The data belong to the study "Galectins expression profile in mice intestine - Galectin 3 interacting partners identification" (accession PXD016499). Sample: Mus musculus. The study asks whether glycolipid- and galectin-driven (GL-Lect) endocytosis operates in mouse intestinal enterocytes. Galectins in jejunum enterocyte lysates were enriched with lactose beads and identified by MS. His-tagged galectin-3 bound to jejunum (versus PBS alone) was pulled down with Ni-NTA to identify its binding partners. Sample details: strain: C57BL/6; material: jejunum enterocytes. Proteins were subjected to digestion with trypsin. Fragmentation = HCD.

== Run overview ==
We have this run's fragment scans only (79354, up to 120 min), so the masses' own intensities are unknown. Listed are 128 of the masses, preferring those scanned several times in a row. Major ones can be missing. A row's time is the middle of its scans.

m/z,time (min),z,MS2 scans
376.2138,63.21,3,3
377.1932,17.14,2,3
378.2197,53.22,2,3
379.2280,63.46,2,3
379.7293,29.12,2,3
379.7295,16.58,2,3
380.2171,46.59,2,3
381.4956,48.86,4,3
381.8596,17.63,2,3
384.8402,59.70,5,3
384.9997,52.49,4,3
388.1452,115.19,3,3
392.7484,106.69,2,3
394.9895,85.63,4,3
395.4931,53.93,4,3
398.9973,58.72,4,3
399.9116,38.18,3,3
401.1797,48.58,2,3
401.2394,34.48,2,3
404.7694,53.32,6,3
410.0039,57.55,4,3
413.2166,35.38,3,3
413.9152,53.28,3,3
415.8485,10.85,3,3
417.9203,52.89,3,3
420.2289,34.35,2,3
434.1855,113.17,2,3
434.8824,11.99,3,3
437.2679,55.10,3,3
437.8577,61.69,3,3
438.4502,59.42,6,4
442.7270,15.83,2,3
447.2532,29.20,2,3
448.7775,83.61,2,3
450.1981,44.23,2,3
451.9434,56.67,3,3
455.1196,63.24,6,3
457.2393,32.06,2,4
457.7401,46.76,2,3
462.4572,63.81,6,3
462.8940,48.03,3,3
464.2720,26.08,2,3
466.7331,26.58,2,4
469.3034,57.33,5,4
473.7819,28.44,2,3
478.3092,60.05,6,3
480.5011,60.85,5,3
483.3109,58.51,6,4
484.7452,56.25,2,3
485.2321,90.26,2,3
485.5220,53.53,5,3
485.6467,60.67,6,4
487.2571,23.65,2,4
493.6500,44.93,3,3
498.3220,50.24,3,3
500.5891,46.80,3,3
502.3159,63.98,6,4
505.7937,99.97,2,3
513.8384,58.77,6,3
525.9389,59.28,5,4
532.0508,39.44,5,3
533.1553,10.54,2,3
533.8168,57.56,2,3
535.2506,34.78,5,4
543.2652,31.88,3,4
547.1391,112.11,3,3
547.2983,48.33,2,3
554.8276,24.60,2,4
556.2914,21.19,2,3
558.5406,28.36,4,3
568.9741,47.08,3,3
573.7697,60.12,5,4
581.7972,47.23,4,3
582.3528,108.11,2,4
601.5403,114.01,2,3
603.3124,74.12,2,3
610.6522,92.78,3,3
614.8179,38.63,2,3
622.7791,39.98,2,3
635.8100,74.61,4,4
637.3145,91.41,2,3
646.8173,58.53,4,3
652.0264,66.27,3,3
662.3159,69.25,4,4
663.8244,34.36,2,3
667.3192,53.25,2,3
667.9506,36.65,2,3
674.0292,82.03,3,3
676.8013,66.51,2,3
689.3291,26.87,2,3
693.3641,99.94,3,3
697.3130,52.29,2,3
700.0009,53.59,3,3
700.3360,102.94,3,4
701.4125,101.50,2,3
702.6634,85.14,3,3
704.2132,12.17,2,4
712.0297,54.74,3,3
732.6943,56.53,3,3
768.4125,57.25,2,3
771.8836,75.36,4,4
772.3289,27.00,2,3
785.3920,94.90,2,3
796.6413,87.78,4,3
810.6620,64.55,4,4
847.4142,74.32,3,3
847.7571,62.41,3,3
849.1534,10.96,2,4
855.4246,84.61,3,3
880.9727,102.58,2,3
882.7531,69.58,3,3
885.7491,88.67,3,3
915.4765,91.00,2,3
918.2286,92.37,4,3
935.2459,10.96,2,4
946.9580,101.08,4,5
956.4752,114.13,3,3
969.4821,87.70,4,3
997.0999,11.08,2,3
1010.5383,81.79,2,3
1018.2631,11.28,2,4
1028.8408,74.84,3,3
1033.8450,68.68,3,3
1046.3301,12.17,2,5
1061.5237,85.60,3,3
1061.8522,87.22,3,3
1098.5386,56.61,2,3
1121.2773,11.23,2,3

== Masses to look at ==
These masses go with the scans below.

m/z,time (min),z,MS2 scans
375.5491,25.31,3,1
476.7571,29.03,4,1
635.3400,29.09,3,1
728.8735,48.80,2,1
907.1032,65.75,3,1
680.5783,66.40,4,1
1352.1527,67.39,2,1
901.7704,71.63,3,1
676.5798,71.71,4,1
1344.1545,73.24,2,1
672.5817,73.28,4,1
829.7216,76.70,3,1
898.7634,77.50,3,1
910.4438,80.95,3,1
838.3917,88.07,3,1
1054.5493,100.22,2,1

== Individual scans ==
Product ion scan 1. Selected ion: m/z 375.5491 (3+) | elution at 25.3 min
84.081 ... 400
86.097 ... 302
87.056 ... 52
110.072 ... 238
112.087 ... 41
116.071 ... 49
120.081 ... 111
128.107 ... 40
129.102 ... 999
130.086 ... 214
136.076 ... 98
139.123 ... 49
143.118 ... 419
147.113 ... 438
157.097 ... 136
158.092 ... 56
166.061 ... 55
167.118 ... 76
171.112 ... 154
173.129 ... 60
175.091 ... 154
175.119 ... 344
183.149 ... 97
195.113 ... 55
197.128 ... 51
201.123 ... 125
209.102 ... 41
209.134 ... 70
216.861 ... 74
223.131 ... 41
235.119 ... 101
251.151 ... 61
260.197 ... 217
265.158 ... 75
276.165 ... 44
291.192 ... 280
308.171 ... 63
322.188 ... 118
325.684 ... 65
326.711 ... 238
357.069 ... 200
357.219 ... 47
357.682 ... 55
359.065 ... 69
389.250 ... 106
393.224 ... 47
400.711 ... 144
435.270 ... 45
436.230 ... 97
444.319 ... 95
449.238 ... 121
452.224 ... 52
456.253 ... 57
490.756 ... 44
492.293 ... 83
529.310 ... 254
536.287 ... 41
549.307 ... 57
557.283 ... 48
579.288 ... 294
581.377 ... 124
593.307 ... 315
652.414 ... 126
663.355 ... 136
Peptide call: KVPHNINFR [99%]
Assigned peaks: 175.119 is y1 | 322.188 is y2 | 436.230 is y3 | 663.355 is y5 | 400.711 is y6²⁺ | 449.238 is y7²⁺ | 158.092 is y1-NH3 | 223.131 is b4-NH3²⁺ | 393.224 is b7-H2O²⁺ | 84.081 is imm K-NH3 | 86.097 is imm L/I | 87.056 is imm N | 110.072 is imm H | 112.087 is imm R-NH3 | 120.081 is imm F
Probable second peptide in the scan: VAHLALK [z=2] - 147.113 is y1 | 171.112 is b2 | 260.197 is y2 | 308.171 is b3 | 444.319 is y4 | 492.293 is b5 | 581.377 is y5 | 652.414 is y6

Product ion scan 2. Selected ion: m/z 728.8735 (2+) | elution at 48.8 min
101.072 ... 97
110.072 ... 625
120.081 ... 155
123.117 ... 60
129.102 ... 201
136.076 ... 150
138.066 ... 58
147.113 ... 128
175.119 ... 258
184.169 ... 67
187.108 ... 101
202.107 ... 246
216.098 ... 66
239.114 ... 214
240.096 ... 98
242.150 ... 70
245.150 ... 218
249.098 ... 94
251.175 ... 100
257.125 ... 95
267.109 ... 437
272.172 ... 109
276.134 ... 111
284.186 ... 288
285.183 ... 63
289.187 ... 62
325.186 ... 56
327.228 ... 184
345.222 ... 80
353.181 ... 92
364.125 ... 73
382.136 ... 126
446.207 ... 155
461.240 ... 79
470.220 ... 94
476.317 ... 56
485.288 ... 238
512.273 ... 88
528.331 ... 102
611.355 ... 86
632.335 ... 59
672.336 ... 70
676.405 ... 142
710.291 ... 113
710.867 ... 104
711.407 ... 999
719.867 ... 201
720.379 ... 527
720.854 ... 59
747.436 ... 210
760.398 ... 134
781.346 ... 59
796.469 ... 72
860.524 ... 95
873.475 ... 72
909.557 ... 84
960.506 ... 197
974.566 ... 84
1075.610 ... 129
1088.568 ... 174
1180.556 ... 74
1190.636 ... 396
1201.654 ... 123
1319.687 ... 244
Peptide call: HEDTNLASSTLLR [85%]; else HEDTNLASSTILR [10%]
The sequence fits with Ile and with Leu.
Assigned peaks for the leading candidate: 175.119 is y1 | 676.405 is y6 | 747.436 is y7 | 860.524 is y8 | 974.566 is y9 | 1075.610 is y10 | 1190.636 is y11 | 1319.687 is y12 | 267.109 is b2 | 382.136 is b3 | 781.346 is b7 | 249.098 is b2-H2O | 364.125 is b3-H2O | 239.114 is a2 | 719.867 is parent-H2O²⁺ | 110.072 is imm H

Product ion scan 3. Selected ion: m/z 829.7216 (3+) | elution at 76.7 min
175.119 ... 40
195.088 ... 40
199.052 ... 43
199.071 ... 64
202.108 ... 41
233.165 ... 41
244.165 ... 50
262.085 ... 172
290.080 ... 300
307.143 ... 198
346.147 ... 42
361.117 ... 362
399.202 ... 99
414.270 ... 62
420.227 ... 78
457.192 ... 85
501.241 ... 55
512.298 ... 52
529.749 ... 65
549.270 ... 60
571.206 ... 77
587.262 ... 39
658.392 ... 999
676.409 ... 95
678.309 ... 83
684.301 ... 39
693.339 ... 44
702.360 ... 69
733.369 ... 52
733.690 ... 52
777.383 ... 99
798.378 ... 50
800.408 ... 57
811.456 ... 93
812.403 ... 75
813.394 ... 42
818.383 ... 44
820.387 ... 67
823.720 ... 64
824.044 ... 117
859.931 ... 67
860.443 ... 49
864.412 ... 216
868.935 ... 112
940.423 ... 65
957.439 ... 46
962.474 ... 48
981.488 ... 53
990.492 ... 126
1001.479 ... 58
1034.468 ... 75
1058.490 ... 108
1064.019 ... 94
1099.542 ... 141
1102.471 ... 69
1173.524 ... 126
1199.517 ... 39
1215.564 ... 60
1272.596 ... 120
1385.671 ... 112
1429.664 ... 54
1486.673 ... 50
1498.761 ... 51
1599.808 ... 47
Peptide call: C[Carbamidomethyl]EAFGWHTIIVDGHSVEELC[Carbamidomethyl]K [99%]
Assigned peaks: 307.143 is y2 | 420.227 is y3 | 549.270 is y4 | 678.309 is y5 | 777.383 is y6 | 864.412 is y7 | 1001.479 is y8 | 501.241 is y8²⁺ | 1058.490 is y9 | 529.749 is y9²⁺ | 1173.524 is y10 | 587.262 is y10²⁺ | 1272.596 is y11 | 1385.671 is y12 | 693.339 is y12²⁺ | 1498.761 is y13 | 1599.808 is y14 | 800.408 is y14²⁺ | 868.935 is y15²⁺ | 990.492 is y17²⁺ | 1064.019 is y18²⁺ | 1099.542 is y19²⁺ | 290.080 is b2 | 361.117 is b3 | 1102.471 is b9 | 1215.564 is b10 | 1429.664 is b12 | 1486.673 is b13 | 1034.468 is b18²⁺ | 202.108 is y3-NH3²⁺ | 859.931 is y15-H2O²⁺ | 981.488 is y17-H2O²⁺ | 262.085 is a2 | 823.720 is parent-H2O³⁺ | 824.044 is parent-NH3³⁺ | 195.088 is internal-GH

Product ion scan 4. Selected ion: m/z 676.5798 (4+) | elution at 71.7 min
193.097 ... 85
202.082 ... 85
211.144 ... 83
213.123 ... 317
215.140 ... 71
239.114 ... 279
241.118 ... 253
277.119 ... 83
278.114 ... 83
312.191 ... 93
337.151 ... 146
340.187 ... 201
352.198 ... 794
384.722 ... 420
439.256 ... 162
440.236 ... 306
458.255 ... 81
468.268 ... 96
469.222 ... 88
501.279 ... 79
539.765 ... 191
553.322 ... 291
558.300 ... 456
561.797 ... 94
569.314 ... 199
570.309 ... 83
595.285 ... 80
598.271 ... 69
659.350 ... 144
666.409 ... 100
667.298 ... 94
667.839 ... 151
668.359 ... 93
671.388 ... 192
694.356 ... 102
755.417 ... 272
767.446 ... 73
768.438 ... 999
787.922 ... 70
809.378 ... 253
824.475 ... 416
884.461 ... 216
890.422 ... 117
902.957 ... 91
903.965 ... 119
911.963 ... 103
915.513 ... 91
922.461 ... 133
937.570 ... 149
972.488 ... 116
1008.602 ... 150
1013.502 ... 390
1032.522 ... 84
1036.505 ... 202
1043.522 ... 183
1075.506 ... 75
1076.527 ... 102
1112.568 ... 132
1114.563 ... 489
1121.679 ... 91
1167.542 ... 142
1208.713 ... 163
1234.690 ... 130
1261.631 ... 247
Peptide call: AVSGGYSC[Carbamidomethyl]VTM[Oxidation]GGDHSLAIGTIIGHAR [90%]
Assigned peaks: 440.236 is y4 | 553.322 is y5 | 666.409 is y6 | 767.446 is y7 | 824.475 is y8 | 937.570 is y9 | 1008.602 is y10 | 1121.679 is y11 | 1208.713 is y12 | 787.922 is y16²⁺ | 911.963 is y18²⁺ | 902.957 is y18-H2O²⁺ | 1032.522 is y20-H2O²⁺ | 1076.527 is y21-NH3²⁺

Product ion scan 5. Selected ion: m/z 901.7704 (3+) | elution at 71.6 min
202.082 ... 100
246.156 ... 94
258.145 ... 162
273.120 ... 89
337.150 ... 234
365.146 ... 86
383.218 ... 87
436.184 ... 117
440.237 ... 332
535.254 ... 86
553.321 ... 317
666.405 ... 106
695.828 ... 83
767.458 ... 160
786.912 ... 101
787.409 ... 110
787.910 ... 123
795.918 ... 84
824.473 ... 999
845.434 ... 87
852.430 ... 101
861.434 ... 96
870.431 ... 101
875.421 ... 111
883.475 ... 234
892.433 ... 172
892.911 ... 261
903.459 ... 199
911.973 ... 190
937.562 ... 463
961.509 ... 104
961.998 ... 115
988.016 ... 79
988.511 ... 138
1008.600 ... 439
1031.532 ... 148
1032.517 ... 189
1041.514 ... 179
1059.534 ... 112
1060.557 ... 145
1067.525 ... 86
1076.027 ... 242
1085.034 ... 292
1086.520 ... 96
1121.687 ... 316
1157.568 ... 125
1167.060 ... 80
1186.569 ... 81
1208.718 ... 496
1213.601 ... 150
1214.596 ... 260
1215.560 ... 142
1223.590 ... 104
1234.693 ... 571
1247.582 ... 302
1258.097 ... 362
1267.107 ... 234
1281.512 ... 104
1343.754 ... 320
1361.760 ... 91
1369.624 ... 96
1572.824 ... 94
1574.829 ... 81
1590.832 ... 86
The same neutral mass as scan 4, in a different charge state and at about the same time. The peaks in common include scan 4's y7, y8, y9, y10, y11, y12, y16²⁺ and y18²⁺.
Peptide call: AVSGGYSC[Carbamidomethyl]VTM[Oxidation]GGDHSLAIGTIIGHAR [95%]; else AVSGGYSC[Carbamidomethyl]VTMGGDH[Oxidation]SLAIGTIIGHAR [5%]
These differ only in where the modification sits.
Assigned peaks for the leading candidate: 246.156 is y2 | 383.218 is y3 | 440.237 is y4 | 553.321 is y5 | 666.405 is y6 | 767.458 is y7 | 824.473 is y8 | 937.562 is y9 | 1008.600 is y10 | 1121.687 is y11 | 1208.718 is y12 | 1574.829 is y16 | 787.910 is y16²⁺ | 861.434 is y17²⁺ | 911.973 is y18²⁺ | 961.509 is y19²⁺ | 1041.514 is y20²⁺ | 1085.034 is y21²⁺ | 1223.590 is y24²⁺ | 1267.107 is y25²⁺ | 258.145 is b3 | 535.254 is b6 | 852.430 is y17-H2O²⁺ | 903.459 is y18-NH3²⁺ | 1032.517 is y20-H2O²⁺ | 1076.027 is y21-H2O²⁺ | 1157.568 is y22-H2O²⁺ | 1186.569 is y23-NH3²⁺ | 1214.596 is y24-H2O²⁺ | 1258.097 is y25-H2O²⁺ | 202.082 is internal-SGG | 365.146 is internal-SGGY

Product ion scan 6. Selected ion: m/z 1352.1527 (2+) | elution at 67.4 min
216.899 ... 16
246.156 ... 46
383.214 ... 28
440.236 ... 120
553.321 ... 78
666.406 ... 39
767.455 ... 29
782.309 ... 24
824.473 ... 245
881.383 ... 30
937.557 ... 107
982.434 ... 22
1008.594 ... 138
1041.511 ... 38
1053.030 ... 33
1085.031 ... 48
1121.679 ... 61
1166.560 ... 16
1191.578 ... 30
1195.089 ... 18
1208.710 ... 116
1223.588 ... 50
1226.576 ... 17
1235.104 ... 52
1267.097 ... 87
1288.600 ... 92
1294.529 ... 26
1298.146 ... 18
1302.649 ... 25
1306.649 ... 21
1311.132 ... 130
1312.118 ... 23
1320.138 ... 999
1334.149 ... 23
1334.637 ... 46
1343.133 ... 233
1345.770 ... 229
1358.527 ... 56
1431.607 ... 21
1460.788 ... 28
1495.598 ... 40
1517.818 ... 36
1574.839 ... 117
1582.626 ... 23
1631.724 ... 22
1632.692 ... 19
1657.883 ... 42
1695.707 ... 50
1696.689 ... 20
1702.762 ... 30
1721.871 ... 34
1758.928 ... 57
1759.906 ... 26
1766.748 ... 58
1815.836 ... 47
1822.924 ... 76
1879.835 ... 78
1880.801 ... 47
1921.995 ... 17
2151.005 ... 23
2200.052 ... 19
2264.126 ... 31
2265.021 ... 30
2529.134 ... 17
Same neutral mass as scan 4, at another charge, but 4 min earlier. Recurring here: scan 4's y5, y6, y7, y8, y9, y10, y11 and y12.
Peptide call: AVSGGYSC[Carbamidomethyl]VTM[Oxidation]GGDHSLAIGTIIGHAR [99%]
Assigned peaks: 246.156 is y2 | 383.214 is y3 | 440.236 is y4 | 553.321 is y5 | 666.406 is y6 | 767.455 is y7 | 824.473 is y8 | 937.557 is y9 | 1008.594 is y10 | 1121.679 is y11 | 1208.710 is y12 | 1345.770 is y13 | 1460.788 is y14 | 1517.818 is y15 | 1574.839 is y16 | 1721.871 is y17 | 1822.924 is y18 | 1921.995 is y19 | 1041.511 is y20²⁺ | 1085.031 is y21²⁺ | 1166.560 is y22²⁺ | 1195.089 is y23²⁺ | 1223.588 is y24²⁺ | 1267.097 is y25²⁺ | 782.309 is b8 | 881.383 is b9 | 982.434 is b10 | 1358.527 is b14 | 1495.598 is b15 | 1582.626 is b16 | 1695.707 is b17 | 1766.748 is b18 | 1879.835 is b19 | 2151.005 is b22 | 1657.883 is y17-CH4SO | 1758.928 is y18-CH4SO | 1053.030 is y21-CH4SO²⁺ | 1191.578 is y24-CH4SO²⁺ | 1235.104 is y25-CH4SO²⁺ | 1294.529 is b14-CH4SO | 1815.836 is b19-CH4SO | 1343.133 is parent-H2O²⁺

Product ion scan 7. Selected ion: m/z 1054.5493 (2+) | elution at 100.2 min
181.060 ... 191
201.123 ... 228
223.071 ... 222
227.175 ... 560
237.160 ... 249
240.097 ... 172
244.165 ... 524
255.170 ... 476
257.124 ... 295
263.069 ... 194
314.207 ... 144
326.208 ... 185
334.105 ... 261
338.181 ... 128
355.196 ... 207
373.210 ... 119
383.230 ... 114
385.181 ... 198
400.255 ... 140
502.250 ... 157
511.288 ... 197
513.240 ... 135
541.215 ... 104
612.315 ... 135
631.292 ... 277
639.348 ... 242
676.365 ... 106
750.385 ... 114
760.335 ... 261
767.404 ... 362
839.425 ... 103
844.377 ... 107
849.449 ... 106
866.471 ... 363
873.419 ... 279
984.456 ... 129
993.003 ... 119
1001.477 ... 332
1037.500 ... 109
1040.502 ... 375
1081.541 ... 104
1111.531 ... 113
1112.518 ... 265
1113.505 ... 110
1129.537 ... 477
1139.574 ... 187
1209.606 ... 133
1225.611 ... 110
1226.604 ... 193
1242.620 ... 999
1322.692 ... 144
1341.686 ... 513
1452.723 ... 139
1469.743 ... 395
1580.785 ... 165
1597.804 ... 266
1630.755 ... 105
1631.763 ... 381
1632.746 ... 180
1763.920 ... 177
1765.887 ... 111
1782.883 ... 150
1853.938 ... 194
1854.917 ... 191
Peptide call: [Acetyl]-LVAGQQQVLQQLEEEEPK [55%]
Assigned peaks: 244.165 is y2 | 373.210 is y3 | 502.250 is y4 | 631.292 is y5 | 760.335 is y6 | 873.419 is y7 | 1001.477 is y8 | 1129.537 is y9 | 1242.620 is y10 | 1341.686 is y11 | 1469.743 is y12 | 1597.804 is y13 | 1782.883 is y15 | 1853.938 is y16 | 255.170 is b2 | 326.208 is b3 | 383.230 is b4 | 511.288 is b5 | 639.348 is b6 | 767.404 is b7 | 866.471 is b8 | 355.196 is y3-H2O | 984.456 is y8-NH3 | 1111.531 is y9-H2O | 1112.518 is y9-NH3 | 1452.723 is y12-NH3 | 1580.785 is y13-NH3 | 237.160 is b2-H2O | 750.385 is b7-NH3 | 849.449 is b8-NH3 | 227.175 is a2 | 257.124 is internal-QQ | 385.181 is internal-QQQ

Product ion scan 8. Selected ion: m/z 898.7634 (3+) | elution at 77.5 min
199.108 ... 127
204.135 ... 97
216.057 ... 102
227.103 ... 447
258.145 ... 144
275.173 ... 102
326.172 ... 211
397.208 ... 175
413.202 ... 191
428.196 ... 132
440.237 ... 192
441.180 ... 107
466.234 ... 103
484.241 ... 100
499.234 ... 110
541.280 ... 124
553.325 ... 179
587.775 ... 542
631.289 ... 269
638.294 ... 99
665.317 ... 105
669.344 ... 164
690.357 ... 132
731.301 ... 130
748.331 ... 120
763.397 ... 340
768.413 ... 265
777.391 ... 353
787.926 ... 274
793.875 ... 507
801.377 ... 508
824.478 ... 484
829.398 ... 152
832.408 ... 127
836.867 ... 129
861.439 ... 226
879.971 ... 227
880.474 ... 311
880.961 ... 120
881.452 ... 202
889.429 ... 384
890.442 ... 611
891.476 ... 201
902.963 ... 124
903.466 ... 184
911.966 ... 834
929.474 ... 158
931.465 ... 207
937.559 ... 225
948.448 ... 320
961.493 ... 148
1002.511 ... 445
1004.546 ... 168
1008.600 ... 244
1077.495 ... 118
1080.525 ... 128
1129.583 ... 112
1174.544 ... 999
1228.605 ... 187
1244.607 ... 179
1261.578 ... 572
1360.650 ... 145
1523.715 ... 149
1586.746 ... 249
Peptide call: AVSGGYSC[Trioxidation]VTM[Oxidation]GGDHSLAIGTIIGHAR [40%]
Assigned peaks: 440.237 is y4 | 553.325 is y5 | 824.478 is y8 | 937.559 is y9 | 1008.600 is y10 | 787.926 is y16²⁺ | 861.439 is y17²⁺ | 911.966 is y18²⁺ | 961.493 is y19²⁺ | 1080.525 is y21²⁺ | 258.145 is b3 | 879.971 is y18-CH4SO²⁺ | 902.963 is y18-H2O²⁺ | 903.466 is y18-NH3²⁺ | 880.474 is y18-CH4SO²⁺ isotope

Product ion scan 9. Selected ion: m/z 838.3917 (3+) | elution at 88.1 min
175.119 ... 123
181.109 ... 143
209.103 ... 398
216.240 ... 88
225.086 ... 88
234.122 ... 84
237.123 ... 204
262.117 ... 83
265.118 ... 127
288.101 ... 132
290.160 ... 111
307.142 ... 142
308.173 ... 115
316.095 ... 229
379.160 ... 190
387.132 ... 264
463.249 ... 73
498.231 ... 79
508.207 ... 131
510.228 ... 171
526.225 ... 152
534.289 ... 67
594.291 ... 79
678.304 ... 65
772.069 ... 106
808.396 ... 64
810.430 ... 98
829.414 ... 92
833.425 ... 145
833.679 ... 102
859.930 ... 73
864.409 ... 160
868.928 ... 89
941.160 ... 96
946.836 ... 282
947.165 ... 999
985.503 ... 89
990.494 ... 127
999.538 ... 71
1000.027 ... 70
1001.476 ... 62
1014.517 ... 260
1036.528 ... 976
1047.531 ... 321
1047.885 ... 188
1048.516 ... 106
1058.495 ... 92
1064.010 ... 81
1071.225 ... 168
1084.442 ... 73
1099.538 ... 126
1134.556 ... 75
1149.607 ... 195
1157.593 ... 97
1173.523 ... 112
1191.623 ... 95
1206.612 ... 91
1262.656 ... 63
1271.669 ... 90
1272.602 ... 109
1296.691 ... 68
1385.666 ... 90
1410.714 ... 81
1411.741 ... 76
Compared with scan 3, this peptide measures about 26.01 Da heavier. The peaks in common include that scan's y9, y10, y11, y12, y15²⁺, y17²⁺, y18²⁺ and y19²⁺. Shifted by that mass: that scan's b2 to 316.095, b3 to 387.132.
Peptide call: [Delta:H(2)C(2)]-C[Carbamidomethyl]EAFGWHTIIVDGHSVEELC[Carbamidomethyl]K [85%]
Assigned peaks: 307.142 is y2 | 678.304 is y5 | 864.409 is y7 | 1001.476 is y8 | 1058.495 is y9 | 1173.523 is y10 | 1272.602 is y11 | 1385.666 is y12 | 868.928 is y15²⁺ | 990.494 is y17²⁺ | 1064.010 is y18²⁺ | 1099.538 is y19²⁺ | 316.095 is b2 | 387.132 is b3 | 508.207 is b8²⁺ | 859.930 is y15-H2O²⁺ | 288.101 is a2

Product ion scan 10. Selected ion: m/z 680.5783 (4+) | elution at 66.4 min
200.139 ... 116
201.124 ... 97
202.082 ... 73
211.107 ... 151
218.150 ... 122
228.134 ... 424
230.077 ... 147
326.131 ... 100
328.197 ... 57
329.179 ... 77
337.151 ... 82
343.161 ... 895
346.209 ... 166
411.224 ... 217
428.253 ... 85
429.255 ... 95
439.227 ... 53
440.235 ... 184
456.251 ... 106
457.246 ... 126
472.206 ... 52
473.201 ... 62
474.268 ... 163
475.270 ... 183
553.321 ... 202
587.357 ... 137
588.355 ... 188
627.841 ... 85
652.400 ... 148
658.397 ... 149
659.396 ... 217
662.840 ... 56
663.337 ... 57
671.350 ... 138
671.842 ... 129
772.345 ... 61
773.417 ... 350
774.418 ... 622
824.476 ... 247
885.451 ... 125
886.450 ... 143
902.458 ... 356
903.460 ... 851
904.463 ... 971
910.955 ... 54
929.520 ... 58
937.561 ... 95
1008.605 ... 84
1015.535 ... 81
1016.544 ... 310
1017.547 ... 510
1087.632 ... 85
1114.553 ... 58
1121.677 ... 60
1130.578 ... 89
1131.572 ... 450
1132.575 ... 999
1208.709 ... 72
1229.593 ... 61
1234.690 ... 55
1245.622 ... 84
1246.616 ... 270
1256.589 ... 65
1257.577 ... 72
Peptide call: AVSGGYSC[Carbamidomethyl]VTM[Dioxidation]GGDHSLAIGTIIGHAR [35%]
Assigned peaks: 440.235 is y4 | 553.321 is y5 | 824.476 is y8 | 937.561 is y9 | 1008.605 is y10 | 1121.677 is y11 | 1208.709 is y12 | 910.955 is y18-H2O²⁺

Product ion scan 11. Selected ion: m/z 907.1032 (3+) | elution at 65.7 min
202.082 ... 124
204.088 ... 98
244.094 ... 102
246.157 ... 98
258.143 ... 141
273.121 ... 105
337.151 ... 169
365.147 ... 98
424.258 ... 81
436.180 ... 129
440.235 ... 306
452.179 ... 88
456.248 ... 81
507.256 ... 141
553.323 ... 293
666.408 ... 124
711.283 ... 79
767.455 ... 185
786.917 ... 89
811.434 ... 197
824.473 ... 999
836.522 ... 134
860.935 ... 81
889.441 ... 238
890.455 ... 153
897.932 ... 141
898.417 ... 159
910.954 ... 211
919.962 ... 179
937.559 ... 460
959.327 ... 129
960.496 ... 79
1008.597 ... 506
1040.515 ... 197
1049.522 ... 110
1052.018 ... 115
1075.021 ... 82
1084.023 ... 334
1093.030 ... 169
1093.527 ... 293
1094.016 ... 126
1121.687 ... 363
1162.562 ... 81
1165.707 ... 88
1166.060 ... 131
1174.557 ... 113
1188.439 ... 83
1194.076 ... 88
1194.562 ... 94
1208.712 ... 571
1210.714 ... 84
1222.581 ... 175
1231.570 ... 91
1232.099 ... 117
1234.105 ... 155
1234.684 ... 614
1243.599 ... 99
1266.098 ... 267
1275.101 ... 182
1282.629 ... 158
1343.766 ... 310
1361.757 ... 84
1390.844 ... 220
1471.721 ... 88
Compared with scan 6, the neutral mass is about 16.00 Da heavier. Shared peaks include scan 6's y5, y6, y7, y8, y9, y10, y11 and y12. Shifted by that mass, divided by the ion's charge: scan 6's y13 to 1361.757, y20²⁺ to 1049.522, y21²⁺ to 1093.030, y22²⁺ to 1174.557, y24²⁺ to 1231.570.
Peptide call: AVSGGYSC[Carbamidomethyl]VTM[Oxidation]GGDH[Oxidation]SLAIGTIIGHAR [90%]
Assigned peaks: 246.157 is y2 | 440.235 is y4 | 553.323 is y5 | 666.408 is y6 | 767.455 is y7 | 824.473 is y8 | 937.559 is y9 | 1008.597 is y10 | 1121.687 is y11 | 1208.712 is y12 | 1361.757 is y13 | 919.962 is y18²⁺ | 1049.522 is y20²⁺ | 1093.030 is y21²⁺ | 1174.557 is y22²⁺ | 1231.570 is y24²⁺ | 1275.101 is y25²⁺ | 258.143 is b3 | 1343.766 is y13-H2O | 786.917 is y16-H2O²⁺ | 860.935 is y17-NH3²⁺ | 910.954 is y18-H2O²⁺ | 960.496 is y19-H2O²⁺ | 1040.515 is y20-H2O²⁺ | 1084.023 is y21-H2O²⁺ | 1166.060 is y22-NH3²⁺ | 1194.076 is y23-H2O²⁺ | 1194.562 is y23-NH3²⁺ | 1222.581 is y24-H2O²⁺ | 1266.098 is y25-H2O²⁺ | 202.082 is internal-SGG | 365.147 is internal-SGGY | 1093.527 is y21²⁺ isotope

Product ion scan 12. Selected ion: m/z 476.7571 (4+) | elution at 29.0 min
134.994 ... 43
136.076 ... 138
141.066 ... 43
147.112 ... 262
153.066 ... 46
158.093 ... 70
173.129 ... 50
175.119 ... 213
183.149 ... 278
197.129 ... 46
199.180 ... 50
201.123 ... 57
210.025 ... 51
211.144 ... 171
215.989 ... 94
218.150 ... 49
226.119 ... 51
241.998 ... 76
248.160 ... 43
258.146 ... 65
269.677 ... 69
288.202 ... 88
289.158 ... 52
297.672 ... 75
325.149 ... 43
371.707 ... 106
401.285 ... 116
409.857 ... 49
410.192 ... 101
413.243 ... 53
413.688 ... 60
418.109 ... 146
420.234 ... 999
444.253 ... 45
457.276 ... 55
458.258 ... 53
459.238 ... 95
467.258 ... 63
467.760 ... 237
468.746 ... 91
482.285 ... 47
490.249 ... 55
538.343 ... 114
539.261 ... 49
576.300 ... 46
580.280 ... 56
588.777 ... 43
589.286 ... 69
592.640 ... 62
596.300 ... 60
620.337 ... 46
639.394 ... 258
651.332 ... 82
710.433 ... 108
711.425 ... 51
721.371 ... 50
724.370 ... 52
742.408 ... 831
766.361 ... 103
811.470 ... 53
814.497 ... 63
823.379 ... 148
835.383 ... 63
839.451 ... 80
Peptide call: KASGLHAADQNTATHLIR [99%]
Assigned peaks: 175.119 is y1 | 288.202 is y2 | 401.285 is y3 | 538.343 is y4 | 269.677 is y4²⁺ | 639.394 is y5 | 710.433 is y6 | 811.470 is y7 | 620.337 is y11²⁺ | 724.370 is y13²⁺ | 592.640 is y17³⁺ | 457.276 is b5 | 297.672 is b6²⁺ | 490.249 is b10²⁺ | 158.093 is y1-NH3 | 576.300 is y10-NH3²⁺ | 289.158 is b6-NH3²⁺ | 589.286 is b12-NH3²⁺ | 258.146 is internal-SGL

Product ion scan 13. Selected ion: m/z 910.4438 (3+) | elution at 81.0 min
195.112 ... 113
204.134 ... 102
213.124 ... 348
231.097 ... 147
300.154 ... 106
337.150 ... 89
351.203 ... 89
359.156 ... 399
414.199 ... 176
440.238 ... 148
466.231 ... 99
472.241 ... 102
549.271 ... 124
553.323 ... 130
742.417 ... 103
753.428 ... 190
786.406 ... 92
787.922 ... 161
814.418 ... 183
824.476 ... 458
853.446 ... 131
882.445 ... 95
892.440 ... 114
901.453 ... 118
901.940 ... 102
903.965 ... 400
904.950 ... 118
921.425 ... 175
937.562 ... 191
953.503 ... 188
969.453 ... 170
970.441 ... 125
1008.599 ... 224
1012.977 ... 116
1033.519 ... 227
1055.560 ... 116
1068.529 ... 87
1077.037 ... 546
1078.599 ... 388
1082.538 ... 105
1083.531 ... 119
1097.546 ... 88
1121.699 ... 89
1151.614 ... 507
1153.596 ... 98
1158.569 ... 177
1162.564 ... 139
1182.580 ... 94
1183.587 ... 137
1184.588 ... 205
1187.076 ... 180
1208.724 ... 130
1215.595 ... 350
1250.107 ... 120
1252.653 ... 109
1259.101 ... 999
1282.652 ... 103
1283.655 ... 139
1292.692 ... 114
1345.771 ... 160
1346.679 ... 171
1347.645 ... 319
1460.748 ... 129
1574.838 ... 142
Compared with scan 11, the neutral mass is about 10.02 Da heavier. Recurring here: that scan's y4, y5, y8, y9, y10 and y12.
Peptide call: [Acetyl]-AVSGGYSC[Carbamidomethyl]VTMGGDHSLAIGTIIGHAR [80%]
Assigned peaks: 440.238 is y4 | 553.323 is y5 | 824.476 is y8 | 937.562 is y9 | 1008.599 is y10 | 1208.724 is y12 | 1345.771 is y13 | 1574.838 is y16 | 787.922 is y16²⁺ | 853.446 is y17²⁺ | 903.965 is y18²⁺ | 953.503 is y19²⁺ | 1033.519 is y20²⁺ | 1077.037 is y21²⁺ | 1158.569 is y22²⁺ | 1187.076 is y23²⁺ | 1215.595 is y24²⁺ | 1259.101 is y25²⁺ | 213.124 is b2 | 300.154 is b3 | 414.199 is b5 | 1068.529 is y21-NH3²⁺ | 1250.107 is y25-H2O²⁺ | 195.112 is b2-H2O

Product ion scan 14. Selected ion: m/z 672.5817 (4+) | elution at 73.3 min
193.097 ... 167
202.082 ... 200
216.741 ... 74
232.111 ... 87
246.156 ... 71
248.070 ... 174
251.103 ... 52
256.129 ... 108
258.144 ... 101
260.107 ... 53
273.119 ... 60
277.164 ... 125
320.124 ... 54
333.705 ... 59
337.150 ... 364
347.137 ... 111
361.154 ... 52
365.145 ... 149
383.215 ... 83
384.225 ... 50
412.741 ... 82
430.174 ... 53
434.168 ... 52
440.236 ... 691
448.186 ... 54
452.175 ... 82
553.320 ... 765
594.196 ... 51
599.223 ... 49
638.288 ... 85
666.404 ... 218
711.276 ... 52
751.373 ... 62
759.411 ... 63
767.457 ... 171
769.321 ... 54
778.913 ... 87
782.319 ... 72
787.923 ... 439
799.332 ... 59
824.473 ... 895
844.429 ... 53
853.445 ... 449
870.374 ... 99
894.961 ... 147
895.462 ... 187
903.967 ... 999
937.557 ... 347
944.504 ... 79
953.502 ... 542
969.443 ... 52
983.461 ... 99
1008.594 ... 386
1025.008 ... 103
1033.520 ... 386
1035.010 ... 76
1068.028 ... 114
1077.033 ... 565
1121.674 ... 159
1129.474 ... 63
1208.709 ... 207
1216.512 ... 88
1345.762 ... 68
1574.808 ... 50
Compared with scan 5, the neutral mass is about 15.99 Da lighter. The peaks in common include scan 5's y6, y7, y8, y9, y10, y11, y12 and y16²⁺. Moved by the same mass, divided by the ion's charge: scan 5's y17²⁺ to 853.445, y18²⁺ to 903.967, y19²⁺ to 953.502, y20²⁺ to 1033.520, y21²⁺ to 1077.033.
Peptide call: AVSGGYSC[Carbamidomethyl]VTMGGDHSLAIGTIIGHAR [99%]
Assigned peaks: 246.156 is y2 | 383.215 is y3 | 440.236 is y4 | 553.320 is y5 | 277.164 is y5²⁺ | 666.404 is y6 | 333.705 is y6²⁺ | 767.457 is y7 | 824.473 is y8 | 412.741 is y8²⁺ | 937.557 is y9 | 1008.594 is y10 | 1121.674 is y11 | 1208.709 is y12 | 1345.762 is y13 | 759.411 is y15²⁺ | 787.923 is y16²⁺ | 853.445 is y17²⁺ | 903.967 is y18²⁺ | 953.502 is y19²⁺ | 1033.520 is y20²⁺ | 1077.033 is y21²⁺ | 258.144 is b3 | 782.319 is b8 | 778.913 is y16-H2O²⁺ | 894.961 is y18-H2O²⁺ | 895.462 is y18-NH3²⁺ | 944.504 is y19-H2O²⁺ | 1025.008 is y20-NH3²⁺ | 1068.028 is y21-H2O²⁺ | 202.082 is internal-SGG | 232.111 is internal-C[Carbamidomethyl]V-CO | 248.070 is internal-SC[Carbamidomethyl] | 251.103 is internal-YS | 260.107 is internal-C[Carbamidomethyl]V | 347.137 is internal-SC[Carbamidomethyl]V | 361.154 is internal-C[Carbamidomethyl]VT | 365.145 is internal-SGGY | 448.186 is internal-SC[Carbamidomethyl]VT

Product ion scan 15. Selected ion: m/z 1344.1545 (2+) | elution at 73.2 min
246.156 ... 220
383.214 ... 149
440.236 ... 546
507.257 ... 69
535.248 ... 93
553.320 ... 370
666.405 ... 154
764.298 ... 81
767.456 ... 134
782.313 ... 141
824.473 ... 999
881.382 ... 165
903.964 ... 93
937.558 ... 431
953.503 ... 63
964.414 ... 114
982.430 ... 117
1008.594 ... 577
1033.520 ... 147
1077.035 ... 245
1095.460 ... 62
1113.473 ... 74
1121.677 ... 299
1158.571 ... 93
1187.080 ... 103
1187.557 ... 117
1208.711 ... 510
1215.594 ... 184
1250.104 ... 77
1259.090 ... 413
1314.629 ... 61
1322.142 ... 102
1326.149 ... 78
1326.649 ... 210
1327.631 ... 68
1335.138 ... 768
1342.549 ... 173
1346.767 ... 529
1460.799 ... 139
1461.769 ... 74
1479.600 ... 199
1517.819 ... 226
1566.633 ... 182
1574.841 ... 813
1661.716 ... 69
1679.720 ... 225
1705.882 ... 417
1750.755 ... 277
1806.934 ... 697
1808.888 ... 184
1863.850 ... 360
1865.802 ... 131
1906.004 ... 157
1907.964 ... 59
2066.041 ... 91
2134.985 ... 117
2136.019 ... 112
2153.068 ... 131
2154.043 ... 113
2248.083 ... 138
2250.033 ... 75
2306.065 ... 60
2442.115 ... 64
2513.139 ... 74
Same neutral mass as scan 14, in a different charge state and at about the same time. Recurring here: scan 14's y9, y10, y11, y12, y18²⁺, y19²⁺, y20²⁺ and y21²⁺.
Peptide call: AVSGGYSC[Carbamidomethyl]VTMGGDHSLAIGTIIGHAR [99%]
Assigned peaks: 246.156 is y2 | 383.214 is y3 | 440.236 is y4 | 553.320 is y5 | 666.405 is y6 | 767.456 is y7 | 824.473 is y8 | 937.558 is y9 | 1008.594 is y10 | 1121.677 is y11 | 1208.711 is y12 | 1460.799 is y14 | 1517.819 is y15 | 1574.841 is y16 | 1705.882 is y17 | 1806.934 is y18 | 903.964 is y18²⁺ | 1906.004 is y19 | 953.503 is y19²⁺ | 2066.041 is y20 | 1033.520 is y20²⁺ | 2153.068 is y21 | 1077.035 is y21²⁺ | 1158.571 is y22²⁺ | 1187.080 is y23²⁺ | 1215.594 is y24²⁺ | 1259.090 is y25²⁺ | 535.248 is b6 | 782.313 is b8 | 881.382 is b9 | 982.430 is b10 | 1113.473 is b11 | 1342.549 is b14 | 1479.600 is b15 | 1566.633 is b16 | 1679.720 is b17 | 1750.755 is b18 | 1863.850 is b19 | 2134.985 is b22 | 2248.083 is b23 | 2136.019 is y21-NH3 | 1250.104 is y25-H2O²⁺ | 764.298 is b8-H2O | 964.414 is b10-H2O | 1095.460 is b11-H2O | 1661.716 is b17-H2O | 507.257 is a6 | 1335.138 is parent-H2O²⁺

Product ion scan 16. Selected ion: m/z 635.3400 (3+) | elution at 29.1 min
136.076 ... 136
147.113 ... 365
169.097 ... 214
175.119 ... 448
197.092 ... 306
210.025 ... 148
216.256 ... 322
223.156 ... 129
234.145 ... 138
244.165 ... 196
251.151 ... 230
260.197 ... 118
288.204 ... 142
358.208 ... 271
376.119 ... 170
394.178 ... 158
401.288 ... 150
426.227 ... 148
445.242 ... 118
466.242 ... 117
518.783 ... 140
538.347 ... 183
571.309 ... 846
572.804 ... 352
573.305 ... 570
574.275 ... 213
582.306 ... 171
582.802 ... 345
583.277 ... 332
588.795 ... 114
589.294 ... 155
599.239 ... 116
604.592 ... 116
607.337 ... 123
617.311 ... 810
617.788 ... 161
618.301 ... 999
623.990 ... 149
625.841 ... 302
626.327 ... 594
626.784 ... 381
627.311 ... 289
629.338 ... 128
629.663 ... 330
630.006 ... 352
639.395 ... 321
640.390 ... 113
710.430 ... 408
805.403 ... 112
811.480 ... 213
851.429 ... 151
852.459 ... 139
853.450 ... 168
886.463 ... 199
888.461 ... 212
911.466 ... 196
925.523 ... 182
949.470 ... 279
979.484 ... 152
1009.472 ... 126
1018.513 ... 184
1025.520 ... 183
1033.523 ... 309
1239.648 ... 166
Same neutral mass as scan 12, in a different charge state and at about the same time. The peaks in common include scan 12's y1, y2, y3, y4, y5, y6 and y7.
Peptide call: KASGLHAADQNTATHLIR [99%]
Assigned peaks: 175.119 is y1 | 288.204 is y2 | 401.288 is y3 | 538.347 is y4 | 639.395 is y5 | 710.430 is y6 | 811.480 is y7 | 925.523 is y8 | 1239.648 is y11 | 888.461 is y17²⁺ | 426.227 is b9²⁺ | 518.783 is y9-NH3²⁺ | 588.795 is b12-H2O²⁺ | 629.338 is parent-H2O³⁺ | 629.663 is parent-NH3³⁺ | 589.294 is b12-H2O²⁺ isotope

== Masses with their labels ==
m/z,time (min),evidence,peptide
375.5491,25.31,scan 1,KVPHNINFR
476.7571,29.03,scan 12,KASGLHAADQNTATHLIR
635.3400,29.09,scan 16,KASGLHAADQNTATHLIR
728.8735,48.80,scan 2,HEDTNLASSTLLR
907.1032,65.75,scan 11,AVSGGYSC[Carbamidomethyl]VTM[Oxidation]GGDH[Oxidation]SLAIGTIIGHAR
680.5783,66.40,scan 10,AVSGGYSC[Carbamidomethyl]VTM[Dioxidation]GGDHSLAIGTIIGHAR (only a guess)
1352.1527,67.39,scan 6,AVSGGYSC[Carbamidomethyl]VTM[Oxidation]GGDHSLAIGTIIGHAR
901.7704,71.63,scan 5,AVSGGYSC[Carbamidomethyl]VTM[Oxidation]GGDHSLAIGTIIGHAR (site uncertain)
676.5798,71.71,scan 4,AVSGGYSC[Carbamidomethyl]VTM[Oxidation]GGDHSLAIGTIIGHAR
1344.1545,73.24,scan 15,AVSGGYSC[Carbamidomethyl]VTMGGDHSLAIGTIIGHAR
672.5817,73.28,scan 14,AVSGGYSC[Carbamidomethyl]VTMGGDHSLAIGTIIGHAR
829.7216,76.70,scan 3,C[Carbamidomethyl]EAFGWHTIIVDGHSVEELC[Carbamidomethyl]K
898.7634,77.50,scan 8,AVSGGYSC[Trioxidation]VTM[Oxidation]GGDHSLAIGTIIGHAR (only a guess)
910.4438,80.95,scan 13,[Acetyl]-AVSGGYSC[Carbamidomethyl]VTMGGDHSLAIGTIIGHAR (uncertain)
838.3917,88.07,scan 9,[Delta:H(2)C(2)]-C[Carbamidomethyl]EAFGWHTIIVDGHSVEELC[Carbamidomethyl]K
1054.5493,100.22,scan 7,[Acetyl]-LVAGQQQVLQQLEEEEPK (uncertain)